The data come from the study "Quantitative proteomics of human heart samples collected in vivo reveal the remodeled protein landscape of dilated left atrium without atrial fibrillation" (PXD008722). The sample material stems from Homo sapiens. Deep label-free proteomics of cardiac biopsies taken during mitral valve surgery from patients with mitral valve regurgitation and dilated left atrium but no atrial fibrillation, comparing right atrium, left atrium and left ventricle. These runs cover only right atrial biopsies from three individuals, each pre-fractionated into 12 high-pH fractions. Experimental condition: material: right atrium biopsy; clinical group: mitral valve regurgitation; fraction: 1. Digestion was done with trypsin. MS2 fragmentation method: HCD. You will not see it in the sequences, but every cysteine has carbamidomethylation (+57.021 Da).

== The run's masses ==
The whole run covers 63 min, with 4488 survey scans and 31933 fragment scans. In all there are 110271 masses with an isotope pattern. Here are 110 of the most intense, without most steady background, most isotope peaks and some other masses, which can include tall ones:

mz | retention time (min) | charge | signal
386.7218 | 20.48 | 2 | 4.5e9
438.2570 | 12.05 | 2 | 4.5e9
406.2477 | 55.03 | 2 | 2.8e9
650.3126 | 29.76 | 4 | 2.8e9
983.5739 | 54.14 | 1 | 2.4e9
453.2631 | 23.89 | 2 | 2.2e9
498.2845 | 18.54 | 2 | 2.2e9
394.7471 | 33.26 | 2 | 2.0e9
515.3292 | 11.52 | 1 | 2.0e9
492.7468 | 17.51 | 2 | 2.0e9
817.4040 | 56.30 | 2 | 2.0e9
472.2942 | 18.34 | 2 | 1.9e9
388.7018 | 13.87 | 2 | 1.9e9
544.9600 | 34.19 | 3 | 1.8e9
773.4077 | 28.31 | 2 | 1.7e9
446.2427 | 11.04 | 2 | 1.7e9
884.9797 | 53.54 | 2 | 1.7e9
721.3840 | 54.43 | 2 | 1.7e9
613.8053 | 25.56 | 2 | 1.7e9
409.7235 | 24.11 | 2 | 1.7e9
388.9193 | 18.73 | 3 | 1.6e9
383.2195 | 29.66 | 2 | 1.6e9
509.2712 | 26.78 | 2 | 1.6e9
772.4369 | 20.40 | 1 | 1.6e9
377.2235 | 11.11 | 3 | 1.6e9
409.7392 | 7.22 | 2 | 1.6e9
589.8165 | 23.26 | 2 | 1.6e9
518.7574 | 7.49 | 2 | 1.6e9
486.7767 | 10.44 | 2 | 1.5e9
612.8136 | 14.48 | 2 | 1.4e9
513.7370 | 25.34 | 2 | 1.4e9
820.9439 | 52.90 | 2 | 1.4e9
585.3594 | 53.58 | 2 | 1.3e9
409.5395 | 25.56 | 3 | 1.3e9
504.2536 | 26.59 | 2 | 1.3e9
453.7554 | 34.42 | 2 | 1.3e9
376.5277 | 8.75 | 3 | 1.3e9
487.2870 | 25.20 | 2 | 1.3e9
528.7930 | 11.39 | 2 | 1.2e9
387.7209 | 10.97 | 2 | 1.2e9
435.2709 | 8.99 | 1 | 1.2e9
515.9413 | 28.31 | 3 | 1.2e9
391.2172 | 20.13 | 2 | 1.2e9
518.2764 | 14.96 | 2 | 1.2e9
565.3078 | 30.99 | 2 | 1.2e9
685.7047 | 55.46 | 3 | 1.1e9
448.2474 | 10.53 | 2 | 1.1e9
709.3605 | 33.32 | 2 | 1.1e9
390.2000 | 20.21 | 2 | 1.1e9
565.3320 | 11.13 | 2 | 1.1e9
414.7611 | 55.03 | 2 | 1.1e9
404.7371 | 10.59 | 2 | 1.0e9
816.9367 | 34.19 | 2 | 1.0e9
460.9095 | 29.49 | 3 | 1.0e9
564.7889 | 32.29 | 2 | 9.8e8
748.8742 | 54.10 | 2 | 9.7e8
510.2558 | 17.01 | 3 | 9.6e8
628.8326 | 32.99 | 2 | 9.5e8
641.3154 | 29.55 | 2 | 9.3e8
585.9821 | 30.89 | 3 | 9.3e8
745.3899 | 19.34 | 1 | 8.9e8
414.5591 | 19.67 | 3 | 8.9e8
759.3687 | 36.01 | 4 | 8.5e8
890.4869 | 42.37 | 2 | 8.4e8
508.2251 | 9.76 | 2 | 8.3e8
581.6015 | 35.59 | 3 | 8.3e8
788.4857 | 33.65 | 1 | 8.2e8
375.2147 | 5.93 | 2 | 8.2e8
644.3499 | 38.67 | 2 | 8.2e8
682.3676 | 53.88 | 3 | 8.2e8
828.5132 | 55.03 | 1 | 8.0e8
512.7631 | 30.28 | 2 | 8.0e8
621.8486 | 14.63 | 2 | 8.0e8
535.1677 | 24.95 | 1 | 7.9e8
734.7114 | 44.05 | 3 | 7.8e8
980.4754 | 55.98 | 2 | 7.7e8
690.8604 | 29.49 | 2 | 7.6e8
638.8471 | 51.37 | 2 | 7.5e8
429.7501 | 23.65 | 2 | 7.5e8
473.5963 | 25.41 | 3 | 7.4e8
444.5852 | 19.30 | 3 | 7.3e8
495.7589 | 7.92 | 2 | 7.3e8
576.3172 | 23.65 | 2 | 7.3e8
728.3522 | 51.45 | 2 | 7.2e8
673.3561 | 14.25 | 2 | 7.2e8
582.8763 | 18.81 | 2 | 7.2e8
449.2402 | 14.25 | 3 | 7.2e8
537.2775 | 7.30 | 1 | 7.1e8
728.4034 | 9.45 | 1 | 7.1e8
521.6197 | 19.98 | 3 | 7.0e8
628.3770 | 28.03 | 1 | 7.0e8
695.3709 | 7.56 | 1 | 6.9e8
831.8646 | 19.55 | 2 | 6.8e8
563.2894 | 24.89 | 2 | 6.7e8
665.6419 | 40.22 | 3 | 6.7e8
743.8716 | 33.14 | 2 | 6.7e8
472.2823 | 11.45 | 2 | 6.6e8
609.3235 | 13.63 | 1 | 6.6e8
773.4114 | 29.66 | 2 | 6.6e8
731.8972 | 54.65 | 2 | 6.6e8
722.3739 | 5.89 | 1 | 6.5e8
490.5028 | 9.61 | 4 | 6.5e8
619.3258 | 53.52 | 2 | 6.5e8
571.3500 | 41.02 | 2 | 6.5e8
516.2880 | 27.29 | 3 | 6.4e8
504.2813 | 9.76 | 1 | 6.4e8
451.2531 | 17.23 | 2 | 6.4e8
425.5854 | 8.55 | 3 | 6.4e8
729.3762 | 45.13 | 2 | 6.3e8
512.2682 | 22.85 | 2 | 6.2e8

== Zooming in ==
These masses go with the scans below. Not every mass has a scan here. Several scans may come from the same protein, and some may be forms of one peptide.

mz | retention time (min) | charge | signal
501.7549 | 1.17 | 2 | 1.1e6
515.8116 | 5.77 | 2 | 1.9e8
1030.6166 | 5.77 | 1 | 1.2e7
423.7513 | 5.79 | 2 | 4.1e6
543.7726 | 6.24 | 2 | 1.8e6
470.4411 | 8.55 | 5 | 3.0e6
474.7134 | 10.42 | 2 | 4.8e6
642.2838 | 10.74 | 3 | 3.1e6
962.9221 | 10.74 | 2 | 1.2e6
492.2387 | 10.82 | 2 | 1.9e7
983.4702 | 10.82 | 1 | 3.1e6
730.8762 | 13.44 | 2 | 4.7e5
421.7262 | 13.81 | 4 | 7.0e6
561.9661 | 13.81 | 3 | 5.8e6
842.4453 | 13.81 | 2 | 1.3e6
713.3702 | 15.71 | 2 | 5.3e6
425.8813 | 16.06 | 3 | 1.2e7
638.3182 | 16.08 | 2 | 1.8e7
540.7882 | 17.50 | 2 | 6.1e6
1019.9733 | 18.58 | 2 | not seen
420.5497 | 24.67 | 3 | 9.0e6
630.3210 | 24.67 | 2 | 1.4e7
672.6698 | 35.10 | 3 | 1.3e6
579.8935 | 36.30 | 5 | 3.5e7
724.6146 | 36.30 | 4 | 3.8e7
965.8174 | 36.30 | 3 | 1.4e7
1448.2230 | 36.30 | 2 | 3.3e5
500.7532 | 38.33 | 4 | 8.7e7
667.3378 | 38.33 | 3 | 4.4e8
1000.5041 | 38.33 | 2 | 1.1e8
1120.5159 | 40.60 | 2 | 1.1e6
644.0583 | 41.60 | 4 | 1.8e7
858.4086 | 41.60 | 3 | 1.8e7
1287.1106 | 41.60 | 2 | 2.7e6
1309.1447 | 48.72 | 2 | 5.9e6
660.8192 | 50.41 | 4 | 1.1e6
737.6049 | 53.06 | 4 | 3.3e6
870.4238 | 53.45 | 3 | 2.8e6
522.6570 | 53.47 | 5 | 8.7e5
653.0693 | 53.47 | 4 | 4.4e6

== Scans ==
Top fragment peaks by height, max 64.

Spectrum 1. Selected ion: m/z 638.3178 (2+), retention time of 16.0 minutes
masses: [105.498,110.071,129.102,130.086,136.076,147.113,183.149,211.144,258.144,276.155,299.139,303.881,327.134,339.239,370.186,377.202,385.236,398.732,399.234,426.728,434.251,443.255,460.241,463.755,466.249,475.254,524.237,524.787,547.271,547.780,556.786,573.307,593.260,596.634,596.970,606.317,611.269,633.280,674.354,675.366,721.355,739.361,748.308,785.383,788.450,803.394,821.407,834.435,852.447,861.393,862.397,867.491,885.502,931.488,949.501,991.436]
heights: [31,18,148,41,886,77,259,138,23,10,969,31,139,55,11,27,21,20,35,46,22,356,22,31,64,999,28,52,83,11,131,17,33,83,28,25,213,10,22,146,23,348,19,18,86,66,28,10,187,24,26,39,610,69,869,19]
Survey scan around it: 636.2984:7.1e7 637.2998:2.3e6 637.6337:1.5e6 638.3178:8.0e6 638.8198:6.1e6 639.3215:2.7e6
Best match: YYPLKSM[Oxidation]TEK
Reliability: almost certain
Protein: Creatine kinase M-type (CKM, P06732)
Assignments:
- y8 2+, 475.254
- a2, 299.139
- immonium Y, 136.076
- y8, 949.501
- y8-CH4SO, 885.502
- y8-CH4SO 2+, 443.255
- y6, 739.361
- internal PL-CO, 183.149
- y5, 611.269
- y7, 852.447
- y1-H2O, 129.102
- y6-CH4SO, 675.366
- b2, 327.134
- internal PL, 211.144
- y9 2+, 556.786
- y7-CH4SO, 788.450
- y5-CH4SO, 547.271
- y1, 147.113
- y8-H2O, 931.488
- y8-H2O 2+, 466.249
- internal PLK, 339.239
- y9-CH4SO 2+, 524.787
- y7 2+, 426.728
- y1-NH3, 130.086
- y5-H2O, 593.260
- y4, 524.237
- y3, 377.202
- parent-CH4SO 2+, 606.317
- y6-H2O, 721.355
- y2-H2O, 258.144
- internal PLKSM[Oxidation]T, 674.354
- y4-CH4SO, 460.241
- internal PLKSM[Oxidation], 573.307
- y6 2+, 370.186
- y9-H2O 2+, 547.780
- y7-H2O, 834.435
- y2, 276.155

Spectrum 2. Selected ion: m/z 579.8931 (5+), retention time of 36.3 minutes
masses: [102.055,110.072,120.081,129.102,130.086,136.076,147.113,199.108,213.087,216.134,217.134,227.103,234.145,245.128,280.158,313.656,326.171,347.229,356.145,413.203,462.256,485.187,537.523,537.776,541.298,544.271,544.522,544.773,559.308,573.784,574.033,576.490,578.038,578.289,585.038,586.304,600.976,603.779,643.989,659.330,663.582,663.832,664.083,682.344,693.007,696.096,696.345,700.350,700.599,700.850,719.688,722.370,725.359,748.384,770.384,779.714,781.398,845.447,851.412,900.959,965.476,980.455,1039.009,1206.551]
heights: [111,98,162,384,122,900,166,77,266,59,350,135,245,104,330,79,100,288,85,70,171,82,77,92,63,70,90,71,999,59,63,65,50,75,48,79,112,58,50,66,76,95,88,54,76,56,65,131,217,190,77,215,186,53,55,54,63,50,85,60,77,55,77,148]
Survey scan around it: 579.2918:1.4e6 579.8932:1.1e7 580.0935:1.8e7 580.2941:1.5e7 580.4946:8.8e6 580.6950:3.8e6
Best match: PFGNTHNKFKLNYKPEEEYPDLSK
Reliability: almost certain
Protein: Creatine kinase M-type (CKM, P06732)
Assignments:
- y5, 559.308
- immonium Y, 136.076
- y1-H2O, 129.102
- a2, 217.134
- y5 2+, 280.158
- y3, 347.229
- internal PD, 213.087
- y2, 234.145
- y6, 722.370
- b18 3+, 725.359
- y4, 462.256
- y1, 147.113
- immonium F, 120.081
- y10, 1206.551
- internal PE, 227.103
- y1-NH3, 130.086
- immonium E, 102.055
- b2, 245.128
- internal PDL, 326.171
- immonium H, 110.072
- y7, 851.412
- internal PEE, 356.145
- internal PEEE, 485.187
- b10 2+, 586.304
- internal PE-CO, 199.108
- internal PDLS, 413.203
- parent-NH3 5+, 576.490
- y5-H2O, 541.298
- b13 2+, 781.398
- y2-H2O, 216.134
- y10 2+, 603.779
- y8, 980.455
- b19 3+, 779.714
- b17 3+, 682.344
- b14 2+, 845.447

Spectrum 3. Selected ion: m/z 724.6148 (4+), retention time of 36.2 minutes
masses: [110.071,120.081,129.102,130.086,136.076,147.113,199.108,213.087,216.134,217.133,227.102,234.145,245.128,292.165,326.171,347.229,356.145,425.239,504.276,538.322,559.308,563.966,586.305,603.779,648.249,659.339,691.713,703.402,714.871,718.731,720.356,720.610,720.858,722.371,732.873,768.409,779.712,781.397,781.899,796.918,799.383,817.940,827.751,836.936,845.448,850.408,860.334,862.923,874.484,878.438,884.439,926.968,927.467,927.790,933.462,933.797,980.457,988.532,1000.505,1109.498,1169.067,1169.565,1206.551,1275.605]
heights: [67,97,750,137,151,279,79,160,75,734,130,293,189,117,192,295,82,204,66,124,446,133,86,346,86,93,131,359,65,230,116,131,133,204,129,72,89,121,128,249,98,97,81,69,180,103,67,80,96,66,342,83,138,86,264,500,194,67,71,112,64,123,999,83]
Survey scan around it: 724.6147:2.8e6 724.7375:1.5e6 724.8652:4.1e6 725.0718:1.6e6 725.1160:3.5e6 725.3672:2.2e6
The same neutral mass as scan 2, in a different charge state and at about the same time. The peaks in common include scan 2's y1, y2, y3, y5, y6, y8, y10 and y10 2+.
Best match: PFGNTHNKFKLNYKPEEEYPDLSK
Reliability: almost certain
Protein: Creatine kinase M-type (CKM, P06732)
Assignments:
- y10, 1206.551
- y1-H2O, 129.102
- a2, 217.133
- y23 3+ 13C, 933.797
- y5, 559.308
- y10 2+, 603.779
- y22 3+, 884.439
- y3, 347.229
- y2, 234.145
- y1, 147.113
- y23 3+, 933.462
- y6, 722.371
- y8, 980.457
- internal PDL, 326.171
- b2, 245.128
- b14 2+, 845.448
- internal PD, 213.087
- immonium Y, 136.076
- y15 2+ 13C, 927.467
- y1-NH3, 130.086
- b14 3+, 563.966
- parent-NH3 4+ 13C2, 720.858
- parent-NH3 4+ 13C, 720.610
- internal PE, 227.102
- b13 2+ 13C, 781.899
- b19 2+ 13C, 1169.565
- b13 2+, 781.397
- internal YK, 292.165
- parent-NH3 4+, 720.356
- y9, 1109.498
- b21 3+, 850.408
- immonium F, 120.081
- b19 3+, 779.712
- b10 2+, 586.305
- internal PEEEY, 648.249
- y15 2+, 926.968
- internal PEE, 356.145
- y14 2+, 862.923
- internal PE-CO, 199.108
- y2-H2O, 216.134
- y16 2+, 1000.505
- b14-NH3 2+, 836.936
- immonium H, 110.071
- b19 2+, 1169.067

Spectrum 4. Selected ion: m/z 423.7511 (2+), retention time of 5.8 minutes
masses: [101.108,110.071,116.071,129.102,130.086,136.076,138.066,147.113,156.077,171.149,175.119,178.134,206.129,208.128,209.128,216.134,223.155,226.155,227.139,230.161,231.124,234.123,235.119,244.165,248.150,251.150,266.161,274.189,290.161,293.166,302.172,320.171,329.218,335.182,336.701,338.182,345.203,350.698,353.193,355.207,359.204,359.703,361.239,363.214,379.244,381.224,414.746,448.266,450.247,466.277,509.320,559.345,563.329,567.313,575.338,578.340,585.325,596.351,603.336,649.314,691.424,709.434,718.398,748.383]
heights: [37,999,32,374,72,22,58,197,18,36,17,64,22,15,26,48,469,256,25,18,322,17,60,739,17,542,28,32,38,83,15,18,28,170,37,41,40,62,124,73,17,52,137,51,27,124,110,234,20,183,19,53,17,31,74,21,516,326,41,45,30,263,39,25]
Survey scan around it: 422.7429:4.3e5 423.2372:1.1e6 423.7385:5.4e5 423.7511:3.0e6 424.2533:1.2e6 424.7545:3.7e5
Best match: HLSKHPK
Reliability: almost certain
Protein: Creatine kinase M-type (CKM, P06732)
Assignments:
- immonium H, 110.071
- y2, 244.165
- b2, 251.150
- b5-H2O, 585.325
- a2, 223.155
- y1-H2O, 129.102
- y5, 596.351
- y6, 709.434
- y2-H2O, 226.155
- b4-H2O, 448.266
- y1, 147.113
- b4, 466.277
- internal SKH-H2O, 335.182
- internal SKH, 353.193
- y3, 381.224
- parent-H2O 2+, 414.746
- b5-H2O 2+, 293.166
- a5, 575.338
- y1-NH3, 130.086
- b6 2+, 350.698
- internal HP, 235.119
- y3-H2O, 363.214
- internal SK, 216.134
- b5, 603.336
- b3, 338.182
- immonium K, 101.108
- y6-H2O, 691.424
- internal KH, 266.161
- internal LSK, 329.218
- y2-NH3, 227.139
- y5-H2O, 578.340
- internal SKHP, 450.247
- y4, 509.320
- b3-H2O, 320.171
- b5 2+, 302.172

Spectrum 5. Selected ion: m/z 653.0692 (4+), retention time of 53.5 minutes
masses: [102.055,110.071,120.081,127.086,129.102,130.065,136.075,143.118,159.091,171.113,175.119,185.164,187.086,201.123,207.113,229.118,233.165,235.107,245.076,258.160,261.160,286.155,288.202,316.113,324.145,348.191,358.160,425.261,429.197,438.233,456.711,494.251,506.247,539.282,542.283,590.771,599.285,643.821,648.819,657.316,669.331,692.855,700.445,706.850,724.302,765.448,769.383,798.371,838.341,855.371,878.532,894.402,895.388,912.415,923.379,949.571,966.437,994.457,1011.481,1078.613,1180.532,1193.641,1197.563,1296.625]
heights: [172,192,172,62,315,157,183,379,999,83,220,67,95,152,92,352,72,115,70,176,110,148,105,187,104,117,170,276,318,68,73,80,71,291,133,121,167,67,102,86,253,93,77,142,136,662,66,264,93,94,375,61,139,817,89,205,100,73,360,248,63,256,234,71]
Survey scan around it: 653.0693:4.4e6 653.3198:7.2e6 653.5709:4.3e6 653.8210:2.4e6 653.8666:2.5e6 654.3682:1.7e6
Best match: GIWHN[Deamidated]DNKSFLVWVNEEDHLR
Reliability: highly likely
Other possibilities: GIWHNDN[Deamidated]KSFLVWVNEEDHLR [less likely]
Protein: Creatine kinase M-type (CKM, P06732)
Assignments for the first candidate:
- immonium W, 159.091
- y7, 912.415
- a2, 143.118
- y8, 1011.481
- y3, 425.261
- y6, 798.371
- y5, 669.331
- y9, 1197.563
- y1, 175.119
- immonium H, 110.071
- internal VW-CO, 258.160
- immonium E, 102.055
- immonium F, 120.081
- y9 2+, 599.285
- internal VW, 286.155
- b12 2+, 706.850
- y7-NH3, 895.388
- b6, 724.302
- y9-NH3 2+, 590.771
- internal SFL, 348.191
- internal SF, 235.107
- internal FL, 261.160
- y2, 288.202
- internal WH, 324.145
- y10 2+, 648.819
- b8, 966.437
- b7, 838.341
- internal SF-CO, 207.113
- b11 2+, 657.316
- b2, 171.113
- b4, 494.251
- y7 2+, 456.711
- y8-NH3, 994.457
- internal FL-CO, 233.165
- y10, 1296.625
- y8 2+, 506.247
- internal ED, 245.076
- y9-NH3, 1180.532
- y7-H2O, 894.402

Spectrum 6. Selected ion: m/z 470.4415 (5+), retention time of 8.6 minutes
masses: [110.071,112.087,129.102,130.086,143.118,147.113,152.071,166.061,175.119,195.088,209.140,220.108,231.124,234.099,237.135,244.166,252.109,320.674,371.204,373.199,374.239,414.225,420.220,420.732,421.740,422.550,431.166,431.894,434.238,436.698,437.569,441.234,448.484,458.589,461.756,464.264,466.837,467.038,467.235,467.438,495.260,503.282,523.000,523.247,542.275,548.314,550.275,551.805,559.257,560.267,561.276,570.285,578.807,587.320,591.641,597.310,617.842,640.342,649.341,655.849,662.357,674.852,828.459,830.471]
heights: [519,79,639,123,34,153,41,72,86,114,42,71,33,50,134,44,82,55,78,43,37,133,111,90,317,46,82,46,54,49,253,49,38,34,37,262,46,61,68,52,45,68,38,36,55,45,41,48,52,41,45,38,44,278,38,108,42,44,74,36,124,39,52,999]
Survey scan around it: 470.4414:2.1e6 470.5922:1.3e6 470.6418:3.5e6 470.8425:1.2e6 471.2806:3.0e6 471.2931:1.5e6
Best match: unknown

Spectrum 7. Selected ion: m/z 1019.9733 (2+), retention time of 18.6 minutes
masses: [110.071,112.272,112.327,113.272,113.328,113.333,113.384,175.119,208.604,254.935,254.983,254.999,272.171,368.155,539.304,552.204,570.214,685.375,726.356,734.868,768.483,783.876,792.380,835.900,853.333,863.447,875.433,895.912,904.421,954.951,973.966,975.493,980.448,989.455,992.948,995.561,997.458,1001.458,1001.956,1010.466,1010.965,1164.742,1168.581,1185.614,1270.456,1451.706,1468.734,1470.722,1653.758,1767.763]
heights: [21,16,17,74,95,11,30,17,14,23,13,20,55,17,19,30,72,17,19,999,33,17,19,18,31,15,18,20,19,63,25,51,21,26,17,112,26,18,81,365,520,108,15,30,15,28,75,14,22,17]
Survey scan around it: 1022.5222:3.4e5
Best match: ETHSDGPEQCELVQRPR via the M+1 peak
Reliability: almost certain
Protein: Voltage-dependent calcium channel subunit alpha-2/delta-2 (CACNA2D2, Q9NY47)
Assignments:
- y12 2+, 734.868
- parent-NH3 2+, 1010.965
- parent-H2O 2+, 1010.466
- y12, 1468.734
- b5, 570.214
- y16 2+, 954.951
- y2, 272.171
- y6, 768.483
- b8, 853.333
- b5-H2O, 552.204
- y9, 1185.614
- y12-NH3, 1451.706
- y14-NH3, 1653.758
- immonium H, 110.071
- y15-NH3 2+, 895.912
- y12-NH3 2+, 726.356
- y13 2+, 792.380
- y15 2+, 904.421
- y4-NH3, 539.304
- y14 2+, 835.900
- y1, 175.119
- b3, 368.155
- y13-NH3 2+, 783.876
- y9-NH3, 1168.581
- b11, 1270.456

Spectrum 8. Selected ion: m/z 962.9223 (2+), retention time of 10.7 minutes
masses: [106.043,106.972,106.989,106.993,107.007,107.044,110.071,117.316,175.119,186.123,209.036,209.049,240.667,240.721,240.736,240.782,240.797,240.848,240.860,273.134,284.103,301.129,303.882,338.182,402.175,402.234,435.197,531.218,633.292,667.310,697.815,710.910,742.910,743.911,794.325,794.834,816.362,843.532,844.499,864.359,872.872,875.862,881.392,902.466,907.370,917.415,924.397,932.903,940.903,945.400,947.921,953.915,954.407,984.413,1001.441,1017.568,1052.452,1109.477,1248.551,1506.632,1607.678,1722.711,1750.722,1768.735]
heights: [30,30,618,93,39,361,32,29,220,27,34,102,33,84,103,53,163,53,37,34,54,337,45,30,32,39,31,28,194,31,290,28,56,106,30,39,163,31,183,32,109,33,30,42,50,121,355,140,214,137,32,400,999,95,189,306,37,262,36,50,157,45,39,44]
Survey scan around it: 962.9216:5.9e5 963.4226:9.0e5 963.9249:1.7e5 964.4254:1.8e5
Best match: YHTEERGQPCSQNYR
Reliability: almost certain
Protein: Inorganic pyrophosphatase 2, mitochondrial (PPA2, Q9H2U2)
Assignments:
- parent-NH3 2+, 954.407
- parent-H2O 2+, 953.915
- y7, 924.397
- b2, 301.129
- y11 2+, 697.815
- y9, 1109.477
- y1, 175.119
- y10 2+, 633.292
- b8, 1001.441
- b6, 816.362
- y13-NH3, 1607.678
- y14-NH3 2+, 872.872
- b8-NH3, 984.413
- y7-NH3, 907.370
- y12-NH3, 1506.632
- b14, 1750.722
- b13 2+ 13C, 794.834
- y8, 1052.452
- y10-NH3, 1248.551
- a2, 273.134
- b14 2+, 875.862
- immonium H, 110.071
- b3, 402.175
- y5, 667.310
- y3-NH3, 435.197
- y14 2+, 881.392
- y2, 338.182
- b13 2+, 794.325
- b4, 531.218

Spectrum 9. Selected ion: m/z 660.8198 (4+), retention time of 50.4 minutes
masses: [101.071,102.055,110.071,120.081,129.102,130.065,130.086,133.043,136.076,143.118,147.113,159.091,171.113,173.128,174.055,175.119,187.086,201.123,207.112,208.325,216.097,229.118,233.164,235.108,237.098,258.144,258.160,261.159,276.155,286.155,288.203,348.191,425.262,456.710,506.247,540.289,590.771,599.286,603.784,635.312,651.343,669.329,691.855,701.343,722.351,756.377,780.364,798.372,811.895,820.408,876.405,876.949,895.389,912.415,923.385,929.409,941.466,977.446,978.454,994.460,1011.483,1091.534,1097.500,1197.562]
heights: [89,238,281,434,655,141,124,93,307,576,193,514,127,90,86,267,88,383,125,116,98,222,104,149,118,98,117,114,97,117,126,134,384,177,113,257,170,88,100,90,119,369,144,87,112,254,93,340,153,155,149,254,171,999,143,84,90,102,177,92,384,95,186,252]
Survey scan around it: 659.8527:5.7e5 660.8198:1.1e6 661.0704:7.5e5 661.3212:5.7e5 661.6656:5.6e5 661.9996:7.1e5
Compared with scan 5, the neutral mass is about 31.00 Da heavier. The peaks in common include scan 5's y5, y6, y7, y7 2+, y8, y8 2+, y9 and y9 2+. Shifted by that mass, divided by the ion's charge: scan 5's b12 2+ to 722.351.
Best match: GIW[Dioxidation]HNDNKSFLVWVNEEDHLR
Reliability: more likely than not
Protein: Creatine kinase M-type (CKM, P06732), if the peptide is right
Assignments:
- y7, 912.415
- a2, 143.118
- immonium W, 159.091
- immonium F, 120.081
- y3, 425.262
- y8, 1011.483
- y5, 669.329
- y6, 798.372
- immonium H, 110.071
- y1, 175.119
- y4, 540.289
- y9, 1197.562
- immonium E, 102.055
- y7 2+, 456.710
- y7-NH3, 895.389
- y9-NH3 2+, 590.771
- internal SF, 235.108
- internal SFL, 348.191
- b2, 171.113
- y2, 288.203
- internal SF-CO, 207.112
- internal VW-CO, 258.160
- internal VW, 286.155
- internal FL, 261.159
- y8 2+, 506.247
- b12 2+, 722.351
- internal FL-CO, 233.164
- y6-H2O, 780.364
- y8-NH3, 994.460
- y9 2+, 599.286

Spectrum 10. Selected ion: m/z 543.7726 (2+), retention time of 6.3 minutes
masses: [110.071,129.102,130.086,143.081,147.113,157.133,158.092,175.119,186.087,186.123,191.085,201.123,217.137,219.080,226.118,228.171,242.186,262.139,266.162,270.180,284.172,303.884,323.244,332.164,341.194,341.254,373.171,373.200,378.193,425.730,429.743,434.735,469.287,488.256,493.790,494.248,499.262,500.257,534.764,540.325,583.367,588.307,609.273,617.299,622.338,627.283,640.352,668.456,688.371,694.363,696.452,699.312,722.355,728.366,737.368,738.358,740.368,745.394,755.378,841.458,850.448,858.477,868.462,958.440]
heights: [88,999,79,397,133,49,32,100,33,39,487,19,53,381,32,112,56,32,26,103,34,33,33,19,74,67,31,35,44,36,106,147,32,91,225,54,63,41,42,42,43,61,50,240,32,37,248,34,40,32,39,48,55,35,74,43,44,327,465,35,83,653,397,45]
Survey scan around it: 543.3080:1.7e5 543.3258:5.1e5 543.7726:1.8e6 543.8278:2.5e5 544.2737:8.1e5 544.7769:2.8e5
Best match: SMIDGNKGHK
Reliability: almost certain
Protein: Voltage-dependent calcium channel subunit alpha-2/delta-2 (CACNA2D2, Q9NY47)
Assignments:
- y1-H2O, 129.102
- a2, 191.085
- y7, 755.378
- y8, 868.462
- b2, 219.080
- y6, 640.352
- y8 2+, 434.735
- y1, 147.113
- immonium H, 110.071
- y8-H2O, 850.448
- y1-NH3, 130.086
- y7-H2O, 737.368
- y3, 341.194
- y7 2+, 378.193
- y7-NH3, 738.358
- parent-H2O 2+, 534.764
- y9 2+, 500.257
- y8-H2O 2+, 425.730
- y2, 284.172
- y4, 469.287
- y2-H2O, 266.162
- b3, 332.164

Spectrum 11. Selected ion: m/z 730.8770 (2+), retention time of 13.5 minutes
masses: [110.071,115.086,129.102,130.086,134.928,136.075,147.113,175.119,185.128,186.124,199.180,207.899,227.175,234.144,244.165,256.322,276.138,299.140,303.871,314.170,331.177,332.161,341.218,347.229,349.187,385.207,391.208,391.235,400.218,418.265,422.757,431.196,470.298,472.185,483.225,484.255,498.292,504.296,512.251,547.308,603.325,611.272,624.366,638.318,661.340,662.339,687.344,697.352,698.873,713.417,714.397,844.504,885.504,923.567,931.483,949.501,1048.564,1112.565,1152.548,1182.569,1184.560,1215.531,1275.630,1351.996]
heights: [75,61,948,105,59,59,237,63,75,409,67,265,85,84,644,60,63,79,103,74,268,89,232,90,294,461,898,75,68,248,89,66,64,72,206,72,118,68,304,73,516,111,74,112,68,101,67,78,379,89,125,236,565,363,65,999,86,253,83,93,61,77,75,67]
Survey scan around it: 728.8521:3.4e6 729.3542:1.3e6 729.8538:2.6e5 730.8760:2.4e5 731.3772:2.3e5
Relative to scan 1, this peptide measures about 185.12 Da heavier. Shared peaks include that scan's y1, y5 and y8. Shifted by that mass: that scan's b2 to 512.251 (b4 here).
Best match: GKYYPLKSM[Oxidation]TEK
Reliability: highly likely
Protein: Creatine kinase M-type (CKM, P06732)
Assignments:
- y8, 949.501
- y1-H2O, 129.102
- y8-CH4SO, 885.504
- b2, 186.124
- parent-CH4SO 2+, 698.873
- b4, 512.251
- b3, 349.187
- b3-H2O, 331.177
- y9, 1112.565
- y1, 147.113
- y10 2+, 638.318
- y5, 611.272
- y1-NH3, 130.086
- b3-NH3, 332.161
- y9-CH4SO, 1048.564
- y10, 1275.630
- a4, 484.255
- immonium Y, 136.075

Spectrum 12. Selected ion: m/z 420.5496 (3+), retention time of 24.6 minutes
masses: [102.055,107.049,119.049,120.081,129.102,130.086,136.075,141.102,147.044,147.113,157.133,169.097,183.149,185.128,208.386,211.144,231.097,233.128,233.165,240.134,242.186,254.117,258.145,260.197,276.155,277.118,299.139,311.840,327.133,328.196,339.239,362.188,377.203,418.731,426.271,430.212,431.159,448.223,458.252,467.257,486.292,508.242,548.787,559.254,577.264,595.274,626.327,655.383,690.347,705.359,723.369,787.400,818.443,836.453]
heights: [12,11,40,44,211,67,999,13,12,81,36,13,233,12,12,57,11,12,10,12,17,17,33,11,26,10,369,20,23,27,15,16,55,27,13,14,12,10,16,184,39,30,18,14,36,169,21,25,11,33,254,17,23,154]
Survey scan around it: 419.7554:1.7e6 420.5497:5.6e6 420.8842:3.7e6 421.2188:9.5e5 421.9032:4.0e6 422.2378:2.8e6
Relative to scan 1, this peptide measures about 15.99 Da lighter. The peaks in common include that scan's b2, y1, y2 and y3. Moved by the same mass, divided by the ion's charge: scan 1's y4 to 508.242, y5 to 595.274, y6 to 723.369, y6 2+ to 362.188, y7 to 836.453.
Best match: YYPLKSMTEK
Reliability: almost certain
Protein: Creatine kinase M-type (CKM, P06732)
Assignments:
- immonium Y, 136.075
- a2, 299.139
- y6, 723.369
- internal PL-CO, 183.149
- y1-H2O, 129.102
- y8 2+, 467.257
- y5, 595.274
- y7, 836.453
- y1, 147.113
- y1-NH3, 130.086
- internal PL, 211.144
- y3, 377.203
- y5-H2O, 577.264
- y2-H2O, 258.145
- y6-H2O, 705.359
- y4, 508.242
- y7 2+, 418.731
- y2, 276.155
- b2, 327.133
- y7-H2O, 818.443
- y8 3+, 311.840
- y9 2+, 548.787
- internal LK, 242.186
- y8-H2O 2+, 458.252
- y6 2+, 362.188
- internal PLK, 339.239
- internal PLKS, 426.271
- immonium E, 102.055
- internal TE, 231.097
- internal KSMT, 448.223

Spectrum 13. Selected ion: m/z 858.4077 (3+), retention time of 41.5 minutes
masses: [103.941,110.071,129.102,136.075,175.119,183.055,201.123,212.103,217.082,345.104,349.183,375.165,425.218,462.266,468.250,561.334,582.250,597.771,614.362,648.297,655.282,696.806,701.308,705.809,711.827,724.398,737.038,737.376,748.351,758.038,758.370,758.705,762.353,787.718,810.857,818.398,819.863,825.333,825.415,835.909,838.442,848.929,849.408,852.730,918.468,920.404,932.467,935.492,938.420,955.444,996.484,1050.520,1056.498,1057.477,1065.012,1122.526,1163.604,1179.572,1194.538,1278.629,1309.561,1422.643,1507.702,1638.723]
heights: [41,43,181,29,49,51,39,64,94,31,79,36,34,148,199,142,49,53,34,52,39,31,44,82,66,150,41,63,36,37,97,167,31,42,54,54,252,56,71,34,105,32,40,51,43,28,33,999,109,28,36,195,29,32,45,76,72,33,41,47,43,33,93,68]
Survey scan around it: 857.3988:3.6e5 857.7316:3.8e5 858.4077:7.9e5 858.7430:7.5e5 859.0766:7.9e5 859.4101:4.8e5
Best match: TDLN[Deamidated]HENLKGGDDLDPNYVLSSR
Reliability: almost certain
Protein: Creatine kinase M-type (CKM, P06732)
Assignments:
- y8, 935.492
- b15 2+, 819.863
- y8 2+, 468.250
- y9, 1050.520
- y6, 724.398
- y4, 462.266
- y5, 561.334
- b8, 938.420
- y7, 838.442
- b2, 217.082
- y14, 1507.702
- b13 2+, 705.809
- y3, 349.183
- y20 2+, 1122.526
- y10, 1163.604
- b15, 1638.723
- internal PN, 212.103
- b7, 825.333
- y15 2+, 818.398
- b15-H2O 2+, 810.857
- b12 2+, 648.297
- parent-NH3 3+, 852.730
- b5, 582.250
- y1, 175.119
- y11, 1278.629
- y19 2+, 1065.012
- immonium H, 110.071
- y8-NH3, 918.468
- internal LS, 201.123
- y18 2+, 996.484
- internal PNY, 375.165
- b13-H2O 2+, 696.806
- b14 2+, 762.353
- internal GGDD, 345.104
- immonium Y, 136.075
- b8-H2O, 920.404

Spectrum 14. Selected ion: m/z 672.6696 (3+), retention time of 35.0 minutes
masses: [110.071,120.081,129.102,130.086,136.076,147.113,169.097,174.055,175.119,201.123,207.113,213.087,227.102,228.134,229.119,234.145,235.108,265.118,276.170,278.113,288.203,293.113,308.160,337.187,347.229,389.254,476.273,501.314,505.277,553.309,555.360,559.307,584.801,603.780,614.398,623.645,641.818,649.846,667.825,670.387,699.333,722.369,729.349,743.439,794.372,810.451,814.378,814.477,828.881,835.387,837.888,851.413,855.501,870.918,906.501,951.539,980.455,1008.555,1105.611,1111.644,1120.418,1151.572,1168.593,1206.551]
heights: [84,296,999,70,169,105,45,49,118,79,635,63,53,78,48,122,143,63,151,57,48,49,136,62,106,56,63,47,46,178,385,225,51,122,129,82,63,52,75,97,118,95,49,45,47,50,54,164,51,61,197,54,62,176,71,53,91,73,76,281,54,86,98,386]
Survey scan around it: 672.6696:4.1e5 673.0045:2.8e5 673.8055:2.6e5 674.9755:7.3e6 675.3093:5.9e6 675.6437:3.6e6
Best match: unassigned

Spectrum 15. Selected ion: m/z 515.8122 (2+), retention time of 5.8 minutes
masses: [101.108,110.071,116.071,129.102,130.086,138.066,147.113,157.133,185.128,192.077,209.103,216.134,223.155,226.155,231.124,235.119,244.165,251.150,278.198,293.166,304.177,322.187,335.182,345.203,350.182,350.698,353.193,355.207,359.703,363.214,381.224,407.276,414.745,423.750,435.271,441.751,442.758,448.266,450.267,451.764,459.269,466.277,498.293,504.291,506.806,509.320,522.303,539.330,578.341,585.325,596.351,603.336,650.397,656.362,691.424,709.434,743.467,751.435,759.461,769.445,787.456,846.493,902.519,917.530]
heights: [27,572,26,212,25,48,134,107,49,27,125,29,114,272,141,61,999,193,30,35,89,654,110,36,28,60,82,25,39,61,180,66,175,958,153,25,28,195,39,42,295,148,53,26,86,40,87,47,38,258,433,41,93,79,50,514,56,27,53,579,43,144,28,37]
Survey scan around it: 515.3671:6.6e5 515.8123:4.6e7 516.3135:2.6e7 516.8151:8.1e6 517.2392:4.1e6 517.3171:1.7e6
Against scan 4, the neutral mass is about 184.12 Da heavier. The two peak together, so the shorter may have broken off the longer in the ion source. The peaks in common include that scan's y1, y2, y3, y4, y5 and y6. Shifted by that mass, divided by the ion's charge: that scan's b2 to 435.271 (b4 here), b3 to 522.303 (b5 here), b4 to 650.397 (b6 here), b5 to 787.456 (b7 here), b6 2+ to 442.758 (b8 2+ here).
Best match: LAHLSKHPK
Reliability: almost certain
Protein: Creatine kinase M-type (CKM, P06732)
Assignments:
- y2, 244.165
- y7 2+, 423.750
- b3, 322.187
- b7-H2O, 769.445
- immonium H, 110.071
- y6, 709.434
- y5, 596.351
- y8 2+, 459.269
- y2-H2O, 226.155
- y1-H2O, 129.102
- internal HL, 251.150
- y3, 381.224
- y7-H2O 2+, 414.745
- b4, 435.271
- internal HLSK, 466.277
- y7, 846.493
- y1, 147.113
- internal AH, 209.103
- internal HL-CO, 223.155
- internal SKH-H2O, 335.182
- a2, 157.133
- b6, 650.397
- b3-H2O, 304.177
- b5, 522.303
- parent-H2O 2+, 506.806
- internal SKH, 353.193
- a4, 407.276
- internal HP, 235.119
- y3-H2O, 363.214
- a7, 759.461
- y6-H2O, 691.424
- b2, 185.128
- b7, 787.456
- y4, 509.320
- y8-H2O 2+, 450.267
- y5-H2O, 578.341
- y8, 917.530
- internal SK, 216.134
- b8 2+, 442.758
- immonium K, 101.108
- b5-H2O, 504.291
- y1-NH3, 130.086

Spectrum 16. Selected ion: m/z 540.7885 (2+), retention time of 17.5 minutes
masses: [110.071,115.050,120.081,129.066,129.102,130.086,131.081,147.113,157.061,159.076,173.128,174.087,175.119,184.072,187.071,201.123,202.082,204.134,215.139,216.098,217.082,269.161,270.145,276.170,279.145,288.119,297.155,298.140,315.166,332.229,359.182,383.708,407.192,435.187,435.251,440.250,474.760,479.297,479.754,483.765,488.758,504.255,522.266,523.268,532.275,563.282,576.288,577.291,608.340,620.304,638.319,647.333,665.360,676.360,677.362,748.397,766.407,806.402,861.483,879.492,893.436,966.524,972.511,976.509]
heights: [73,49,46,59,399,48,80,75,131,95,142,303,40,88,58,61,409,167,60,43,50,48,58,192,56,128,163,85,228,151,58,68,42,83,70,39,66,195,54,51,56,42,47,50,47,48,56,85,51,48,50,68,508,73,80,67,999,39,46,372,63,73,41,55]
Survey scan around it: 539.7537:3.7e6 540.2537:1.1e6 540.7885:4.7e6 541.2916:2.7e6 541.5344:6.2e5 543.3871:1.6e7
Best match: NSLTGEFKGK
Reliability: almost certain
Protein: Creatine kinase M-type (CKM, P06732)
Assignments:
- y7, 766.407
- y6, 665.360
- b2, 202.082
- y1-H2O, 129.102
- y8, 879.492
- a2, 174.087
- b3, 315.166
- y4, 479.297
- internal FK, 276.170
- y2, 204.134
- b3-H2O, 297.155
- y3, 332.229
- internal SL-CO, 173.128
- internal TGE, 288.119
- internal TG, 159.076
- b2-H2O, 184.072
- b3-NH3, 298.140
- internal TGEF, 435.187
- internal TG-CO, 131.081
- y1, 147.113
- y9, 966.524
- y7 2+, 383.708
- y7-H2O, 748.397
- y9-H2O 2+, 474.760
- internal SL, 201.123
- internal LT, 215.139
- internal GE, 187.071
- y9 2+, 483.765
- y5, 608.340
- y1-NH3, 130.086
- parent-NH3 2+, 532.275
- immonium F, 120.081
- y8-H2O, 861.483
- y8 2+, 440.250

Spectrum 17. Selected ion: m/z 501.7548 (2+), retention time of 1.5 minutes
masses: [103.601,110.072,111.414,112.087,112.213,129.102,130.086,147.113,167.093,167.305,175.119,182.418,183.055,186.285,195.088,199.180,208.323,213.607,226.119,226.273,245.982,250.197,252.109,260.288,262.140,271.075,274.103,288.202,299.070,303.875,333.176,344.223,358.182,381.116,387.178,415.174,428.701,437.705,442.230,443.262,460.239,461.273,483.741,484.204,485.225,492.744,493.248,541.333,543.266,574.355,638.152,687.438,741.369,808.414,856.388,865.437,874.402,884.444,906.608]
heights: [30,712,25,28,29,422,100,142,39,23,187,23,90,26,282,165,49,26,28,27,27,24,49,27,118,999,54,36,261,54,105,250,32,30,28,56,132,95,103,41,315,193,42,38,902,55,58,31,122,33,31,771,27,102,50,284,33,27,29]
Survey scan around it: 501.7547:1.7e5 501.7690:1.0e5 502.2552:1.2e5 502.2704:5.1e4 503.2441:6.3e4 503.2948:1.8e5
Best match: HGGYKPTDK
Reliability: almost certain
Protein: Creatine kinase M-type (CKM, P06732)
Assignments:
- immonium H, 110.072
- y1-H2O, 129.102
- y4, 460.239
- y8, 865.437
- b2, 195.088
- y1, 147.113
- b8 2+, 428.701
- b5, 543.266
- y2, 262.140
- y4-H2O, 442.230
- y7, 808.414
- y1-NH3, 130.086
- parent-H2O 2+ 13C, 493.248
- b4, 415.174
- parent-H2O 2+, 492.744
- b8, 856.388
- b3, 252.109
- a2, 167.093
- a4, 387.178
- b7, 741.369

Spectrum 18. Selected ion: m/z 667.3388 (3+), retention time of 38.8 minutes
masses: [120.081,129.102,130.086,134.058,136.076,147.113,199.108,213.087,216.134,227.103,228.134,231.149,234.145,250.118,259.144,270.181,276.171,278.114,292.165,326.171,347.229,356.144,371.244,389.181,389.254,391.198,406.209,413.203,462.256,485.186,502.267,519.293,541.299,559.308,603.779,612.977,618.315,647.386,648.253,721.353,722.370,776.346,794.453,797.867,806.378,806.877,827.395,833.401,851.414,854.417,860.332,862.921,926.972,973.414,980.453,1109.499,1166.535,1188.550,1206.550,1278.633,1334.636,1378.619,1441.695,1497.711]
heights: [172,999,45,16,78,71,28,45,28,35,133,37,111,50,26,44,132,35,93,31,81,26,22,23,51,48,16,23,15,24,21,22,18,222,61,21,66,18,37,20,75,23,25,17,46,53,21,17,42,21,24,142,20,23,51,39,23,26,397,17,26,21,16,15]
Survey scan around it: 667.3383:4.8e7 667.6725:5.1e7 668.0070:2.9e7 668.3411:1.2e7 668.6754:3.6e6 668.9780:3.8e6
Relative to scan 2, this peptide measures about 895.43 Da lighter. Shared peaks include scan 2's y3, y4, y5, y6, y7, y8, y10 and y10 2+.
Best match: FKLNYKPEEEYPDLSK
Reliability: almost certain
Protein: Creatine kinase M-type (CKM, P06732)
Assignments:
- y1-H2O, 129.102
- y10, 1206.550
- y5, 559.308
- immonium F, 120.081
- y14 2+, 862.921
- internal LN, 228.134
- b2, 276.171
- y2, 234.145
- internal YK, 292.165
- y3, 347.229
- immonium Y, 136.076
- y6, 722.370
- y1, 147.113
- y15 3+, 618.315
- y10 2+, 603.779
- y13 2+ 13C, 806.877
- b3, 389.254
- y8, 980.453
- internal NY-CO, 250.118
- internal LNY, 391.198
- y13 2+, 806.378
- internal PD, 213.087
- y1-NH3, 130.086
- y7, 851.414
- y9, 1109.499
- internal PEEEY, 648.253
- internal PE, 227.103
- internal NY, 278.114
- internal PDL, 326.171
- y2-H2O, 216.134
- internal PE-CO, 199.108
- internal PEE, 356.144
- y11, 1334.636
- y10-H2O, 1188.550
- b2-NH3, 259.144
- b6, 794.453
- internal PEEE, 485.186
- internal PDLS, 413.203
- internal KLNY, 519.293
- b3-H2O, 371.244
- b13 2+, 827.395
- b8-NH3 2+, 502.267
- y15 2+, 926.972
- b11 2+, 721.353
- y5-H2O, 541.299
- y13-NH3 2+, 797.867
- b10, 1278.633
- y7-H2O, 833.401
- internal NYK, 406.209
- b11, 1441.695
- y12, 1497.711
- y4, 462.256

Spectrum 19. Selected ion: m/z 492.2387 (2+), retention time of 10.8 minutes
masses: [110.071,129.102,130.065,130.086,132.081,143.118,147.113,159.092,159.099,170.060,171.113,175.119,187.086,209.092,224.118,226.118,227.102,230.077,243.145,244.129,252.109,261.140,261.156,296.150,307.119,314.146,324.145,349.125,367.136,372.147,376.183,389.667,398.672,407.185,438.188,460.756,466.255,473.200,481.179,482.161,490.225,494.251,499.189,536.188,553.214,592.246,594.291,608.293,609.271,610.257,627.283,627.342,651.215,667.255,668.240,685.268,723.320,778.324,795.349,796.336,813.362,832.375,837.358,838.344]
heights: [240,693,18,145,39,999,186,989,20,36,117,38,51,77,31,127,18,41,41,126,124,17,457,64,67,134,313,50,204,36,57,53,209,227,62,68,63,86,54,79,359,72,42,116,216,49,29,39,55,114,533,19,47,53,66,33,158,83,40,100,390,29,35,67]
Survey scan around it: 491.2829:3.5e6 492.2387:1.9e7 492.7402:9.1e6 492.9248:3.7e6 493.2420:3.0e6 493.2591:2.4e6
Best match: GIWHNDNK
Reliability: almost certain
Protein: Creatine kinase M-type (CKM, P06732) (or a close relative)
Assignments:
- a2, 143.118
- immonium W, 159.092
- y1-H2O, 129.102
- y5, 627.283
- y2, 261.156
- y6, 813.362
- y4, 490.225
- internal WH, 324.145
- immonium H, 110.071
- y6 2+, 407.185
- internal WHND, 553.214
- y6-NH3 2+, 398.672
- internal HND, 367.136
- y1, 147.113
- b6, 723.320
- y1-NH3, 130.086
- y5 2+, 314.146
- y2-NH3, 244.129
- internal HN, 252.109
- b2, 171.113
- y5-NH3, 610.257
- y6-NH3, 796.336
- y4-NH3, 473.200
- b4, 494.251
- internal WH-CO, 296.150
- a4, 466.255
- internal WHN, 438.188
- y3, 376.183
- y5-H2O, 609.271
- internal HNDN, 481.179
- y2-H2O, 243.145
- internal ND, 230.077
- y6-H2O, 795.349
- b5, 608.293
- b7, 837.358

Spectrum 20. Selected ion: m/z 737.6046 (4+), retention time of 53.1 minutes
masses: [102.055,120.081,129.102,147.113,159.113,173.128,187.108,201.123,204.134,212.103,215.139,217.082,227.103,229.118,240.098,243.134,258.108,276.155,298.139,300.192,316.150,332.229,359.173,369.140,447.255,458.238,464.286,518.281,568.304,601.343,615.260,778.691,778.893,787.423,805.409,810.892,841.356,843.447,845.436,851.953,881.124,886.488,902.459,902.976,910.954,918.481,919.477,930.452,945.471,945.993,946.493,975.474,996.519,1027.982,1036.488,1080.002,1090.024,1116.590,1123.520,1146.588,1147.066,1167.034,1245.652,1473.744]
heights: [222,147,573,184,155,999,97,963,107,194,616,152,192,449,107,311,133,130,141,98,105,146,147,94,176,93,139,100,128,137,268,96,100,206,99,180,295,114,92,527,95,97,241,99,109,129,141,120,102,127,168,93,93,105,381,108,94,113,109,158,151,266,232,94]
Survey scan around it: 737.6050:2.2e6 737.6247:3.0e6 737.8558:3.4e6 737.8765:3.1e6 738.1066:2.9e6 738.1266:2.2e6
Best match: SLVESVSSSPN[Deamidated]KESNEEEQVWHFLGK
Reliability: more likely than not
Other possibilities: SLVESVSSSPNKESN[Deamidated]EEEQVWHFLGK [less likely]; SLVESVSSSPNKESNEEEQ[Deamidated]VWHFLGK [less likely]
Protein: Inorganic pyrophosphatase 2, mitochondrial (PPA2, Q9H2U2)
Assignments for the first candidate:
- a2, 173.128
- b2, 201.123
- y1-H2O, 129.102
- y17 2+, 1036.488
- y20 2+, 1167.034
- immonium E, 102.055
- y6, 787.423
- y1, 147.113
- y4-NH3, 447.255
- y3 2+, 159.113
- immonium F, 120.081
- internal VES-H2O, 298.139
- y4, 464.286
- y5, 601.343
- y15 2+, 930.452
- y19 2+, 1123.520
- y18 2+, 1080.002
- y2, 204.134
- internal VES, 316.150
- y17-NH3 2+, 1027.982
- b3, 300.192
- y7, 886.488
- y2-NH3, 187.108

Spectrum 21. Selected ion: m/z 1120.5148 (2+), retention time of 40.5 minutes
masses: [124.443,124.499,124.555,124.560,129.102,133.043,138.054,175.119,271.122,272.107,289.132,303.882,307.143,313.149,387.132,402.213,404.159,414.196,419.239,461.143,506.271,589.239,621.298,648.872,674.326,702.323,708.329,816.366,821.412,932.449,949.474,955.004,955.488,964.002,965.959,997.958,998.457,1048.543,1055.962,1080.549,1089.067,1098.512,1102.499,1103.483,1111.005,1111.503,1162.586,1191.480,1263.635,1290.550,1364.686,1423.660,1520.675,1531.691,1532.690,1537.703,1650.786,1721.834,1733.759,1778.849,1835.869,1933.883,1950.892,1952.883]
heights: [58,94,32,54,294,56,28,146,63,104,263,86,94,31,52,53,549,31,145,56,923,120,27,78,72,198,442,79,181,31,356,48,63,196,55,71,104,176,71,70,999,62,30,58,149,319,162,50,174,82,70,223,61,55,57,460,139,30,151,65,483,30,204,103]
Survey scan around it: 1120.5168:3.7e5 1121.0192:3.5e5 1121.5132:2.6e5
Best match: KCN[Deamidated]GGAINCTNVQISDSPFR via the M+1 peak
Reliability: highly likely
Protein: Inorganic pyrophosphatase 2, mitochondrial (PPA2, Q9H2U2)
Assignments:
- y4, 506.271
- b3, 404.159
- y17, 1835.869
- y13, 1537.703
- y6, 708.329
- y8, 949.474
- parent-NH3 2+, 1111.503
- b2, 289.132
- y12, 1423.660
- y18, 1950.892
- b7, 702.323
- y7, 821.412
- y9, 1048.543
- y11, 1263.635
- y10, 1162.586
- b16, 1733.759
- parent-H2O 2+, 1111.005
- y1, 175.119
- y3, 419.239
- y14, 1650.786
- b6, 589.239
- b2-NH3, 272.107
- b12, 1290.550
- b8, 816.366
- a7, 674.326
- y19 2+, 1055.962
- y16, 1778.849
- b2-H2O, 271.122
- y13-NH3, 1520.675
- b14 13C, 1532.690
- immonium C(cam), 133.043
- b14, 1531.691
- y3-NH3, 402.213
- b3-NH3, 387.132
- b11, 1191.480
- y8-NH3, 932.449
- y18-NH3, 1933.883
- y15, 1721.834
- y5, 621.298

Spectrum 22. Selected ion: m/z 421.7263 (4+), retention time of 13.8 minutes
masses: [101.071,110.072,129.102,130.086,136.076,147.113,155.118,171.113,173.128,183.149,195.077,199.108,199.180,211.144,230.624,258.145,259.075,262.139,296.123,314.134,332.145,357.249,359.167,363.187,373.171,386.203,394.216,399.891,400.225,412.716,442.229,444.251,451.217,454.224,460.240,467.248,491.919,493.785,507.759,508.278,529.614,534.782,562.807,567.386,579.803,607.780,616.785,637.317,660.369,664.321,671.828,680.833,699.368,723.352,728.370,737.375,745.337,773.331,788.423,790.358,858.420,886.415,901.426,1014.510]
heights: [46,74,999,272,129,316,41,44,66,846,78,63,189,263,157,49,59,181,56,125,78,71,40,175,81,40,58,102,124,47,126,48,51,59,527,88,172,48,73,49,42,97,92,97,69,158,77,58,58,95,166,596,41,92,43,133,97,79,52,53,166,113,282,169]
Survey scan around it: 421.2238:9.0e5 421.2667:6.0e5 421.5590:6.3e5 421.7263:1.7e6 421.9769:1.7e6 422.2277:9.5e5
Against scan 17, the neutral mass is about 681.38 Da heavier. The peaks in common include that scan's y1, y2 and y4.
Best match: PIISDRHGGYKPTDK
Reliability: almost certain
Protein: Creatine kinase M-type (CKM, P06732)
Assignments:
- y1-H2O, 129.102
- a2, 183.149
- y12 2+, 680.833
- y4, 460.240
- y1, 147.113
- y1-NH3, 130.086
- b2, 211.144
- y2, 262.139
- y3, 363.187
- y13 3+, 491.919
- y12-H2O 2+, 671.828
- y4 2+, 230.624
- y13 2+, 737.375
- immonium Y, 136.076
- y4-H2O, 442.229
- internal PTD, 314.134
- b9 2+, 467.248
- immonium H, 110.072
- y10 2+, 579.803
- internal PT, 199.108
- y12 3+, 454.224
- y11 2+, 637.317
- internal PTD-H2O, 296.123
- b5-H2O, 508.278
- internal PT-CO, 171.113
- y13-H2O 2+, 728.370
- y14 3+, 529.614
- internal SDR, 359.167

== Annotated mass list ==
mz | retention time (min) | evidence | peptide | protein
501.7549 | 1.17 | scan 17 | HGGYKPTDK | CKM
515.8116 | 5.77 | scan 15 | LAHLSKHPK | CKM
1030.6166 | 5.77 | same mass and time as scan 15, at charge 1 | LAHLSKHPK | CKM
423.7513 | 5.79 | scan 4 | HLSKHPK | CKM
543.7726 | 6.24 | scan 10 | SMIDGNKGHK | CACNA2D2
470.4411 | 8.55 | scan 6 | unknown | -
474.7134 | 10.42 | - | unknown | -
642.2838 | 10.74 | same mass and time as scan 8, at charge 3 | YHTEERGQPCSQNYR | PPA2
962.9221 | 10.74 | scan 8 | YHTEERGQPCSQNYR | PPA2
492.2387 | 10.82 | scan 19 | GIWHNDNK | CKM (or a close relative)
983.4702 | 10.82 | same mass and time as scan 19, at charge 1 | GIWHNDNK | CKM (or a close relative)
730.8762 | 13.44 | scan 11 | GKYYPLKSM[Oxidation]TEK | CKM
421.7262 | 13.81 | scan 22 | PIISDRHGGYKPTDK | CKM
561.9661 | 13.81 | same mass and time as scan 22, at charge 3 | PIISDRHGGYKPTDK | CKM
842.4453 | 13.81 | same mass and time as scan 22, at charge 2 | PIISDRHGGYKPTDK | CKM
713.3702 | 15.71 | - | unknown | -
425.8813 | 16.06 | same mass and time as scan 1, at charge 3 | YYPLKSM[Oxidation]TEK | CKM
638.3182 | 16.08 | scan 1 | YYPLKSM[Oxidation]TEK | CKM
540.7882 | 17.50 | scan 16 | NSLTGEFKGK | CKM
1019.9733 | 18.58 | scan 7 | ETHSDGPEQCELVQRPR via the M+1 peak | CACNA2D2
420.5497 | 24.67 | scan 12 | YYPLKSMTEK | CKM
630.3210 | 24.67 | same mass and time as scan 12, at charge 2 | YYPLKSMTEK | CKM
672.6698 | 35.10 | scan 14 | unknown | -
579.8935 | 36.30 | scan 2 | PFGNTHNKFKLNYKPEEEYPDLSK | CKM
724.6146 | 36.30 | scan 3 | PFGNTHNKFKLNYKPEEEYPDLSK | CKM
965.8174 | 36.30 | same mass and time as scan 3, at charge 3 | PFGNTHNKFKLNYKPEEEYPDLSK | CKM
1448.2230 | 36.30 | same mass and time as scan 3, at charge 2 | PFGNTHNKFKLNYKPEEEYPDLSK | CKM
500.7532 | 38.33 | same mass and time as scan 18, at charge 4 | FKLNYKPEEEYPDLSK | CKM
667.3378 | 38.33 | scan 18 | FKLNYKPEEEYPDLSK | CKM
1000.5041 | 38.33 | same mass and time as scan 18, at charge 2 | FKLNYKPEEEYPDLSK | CKM
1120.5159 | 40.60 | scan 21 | KCN[Deamidated]GGAINCTNVQISDSPFR via the M+1 peak | PPA2
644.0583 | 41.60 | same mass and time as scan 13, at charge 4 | TDLN[Deamidated]HENLKGGDDLDPNYVLSSR | CKM
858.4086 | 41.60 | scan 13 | TDLN[Deamidated]HENLKGGDDLDPNYVLSSR | CKM
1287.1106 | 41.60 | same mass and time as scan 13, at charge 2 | TDLN[Deamidated]HENLKGGDDLDPNYVLSSR | CKM
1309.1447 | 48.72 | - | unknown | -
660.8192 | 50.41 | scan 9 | GIW[Dioxidation]HNDNKSFLVWVNEEDHLR (uncertain) | CKM, if the peptide is right
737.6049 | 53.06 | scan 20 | SLVESVSSSPN[Deamidated]KESNEEEQVWHFLGK (site uncertain) | PPA2
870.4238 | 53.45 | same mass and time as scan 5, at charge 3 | GIWHN[Deamidated]DNKSFLVWVNEEDHLR (site uncertain) | CKM
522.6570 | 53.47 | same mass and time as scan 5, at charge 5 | GIWHN[Deamidated]DNKSFLVWVNEEDHLR (site uncertain) | CKM
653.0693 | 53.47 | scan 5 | GIWHN[Deamidated]DNKSFLVWVNEEDHLR (site uncertain) | CKM

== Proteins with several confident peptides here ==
- Scans 1, 2, 3, 4, 5, 11, 12, 13, 15, 16, 17, 18, 19 and 22: 12 peptides of Creatine kinase M-type (CKM, P06732). These scans cover residues 2-25, 91-105, 108-130, 163-182, 216-236 and 299-307 of its 381 residues. 1 of the peptides could also come from a close relative. Scan 9 may belong here too.
- Scans 7 and 10: 2 peptides of Voltage-dependent calcium channel subunit alpha-2/delta-2 (CACNA2D2, Q9NY47). These scans cover residues 595-604 and 1074-1090 of its 1150 residues.
- Scans 8, 20 and 21: 3 peptides of Inorganic pyrophosphatase 2, mitochondrial (PPA2, Q9H2U2). These scans cover residues 35-49, 282-301 and 309-334 of its 334 residues.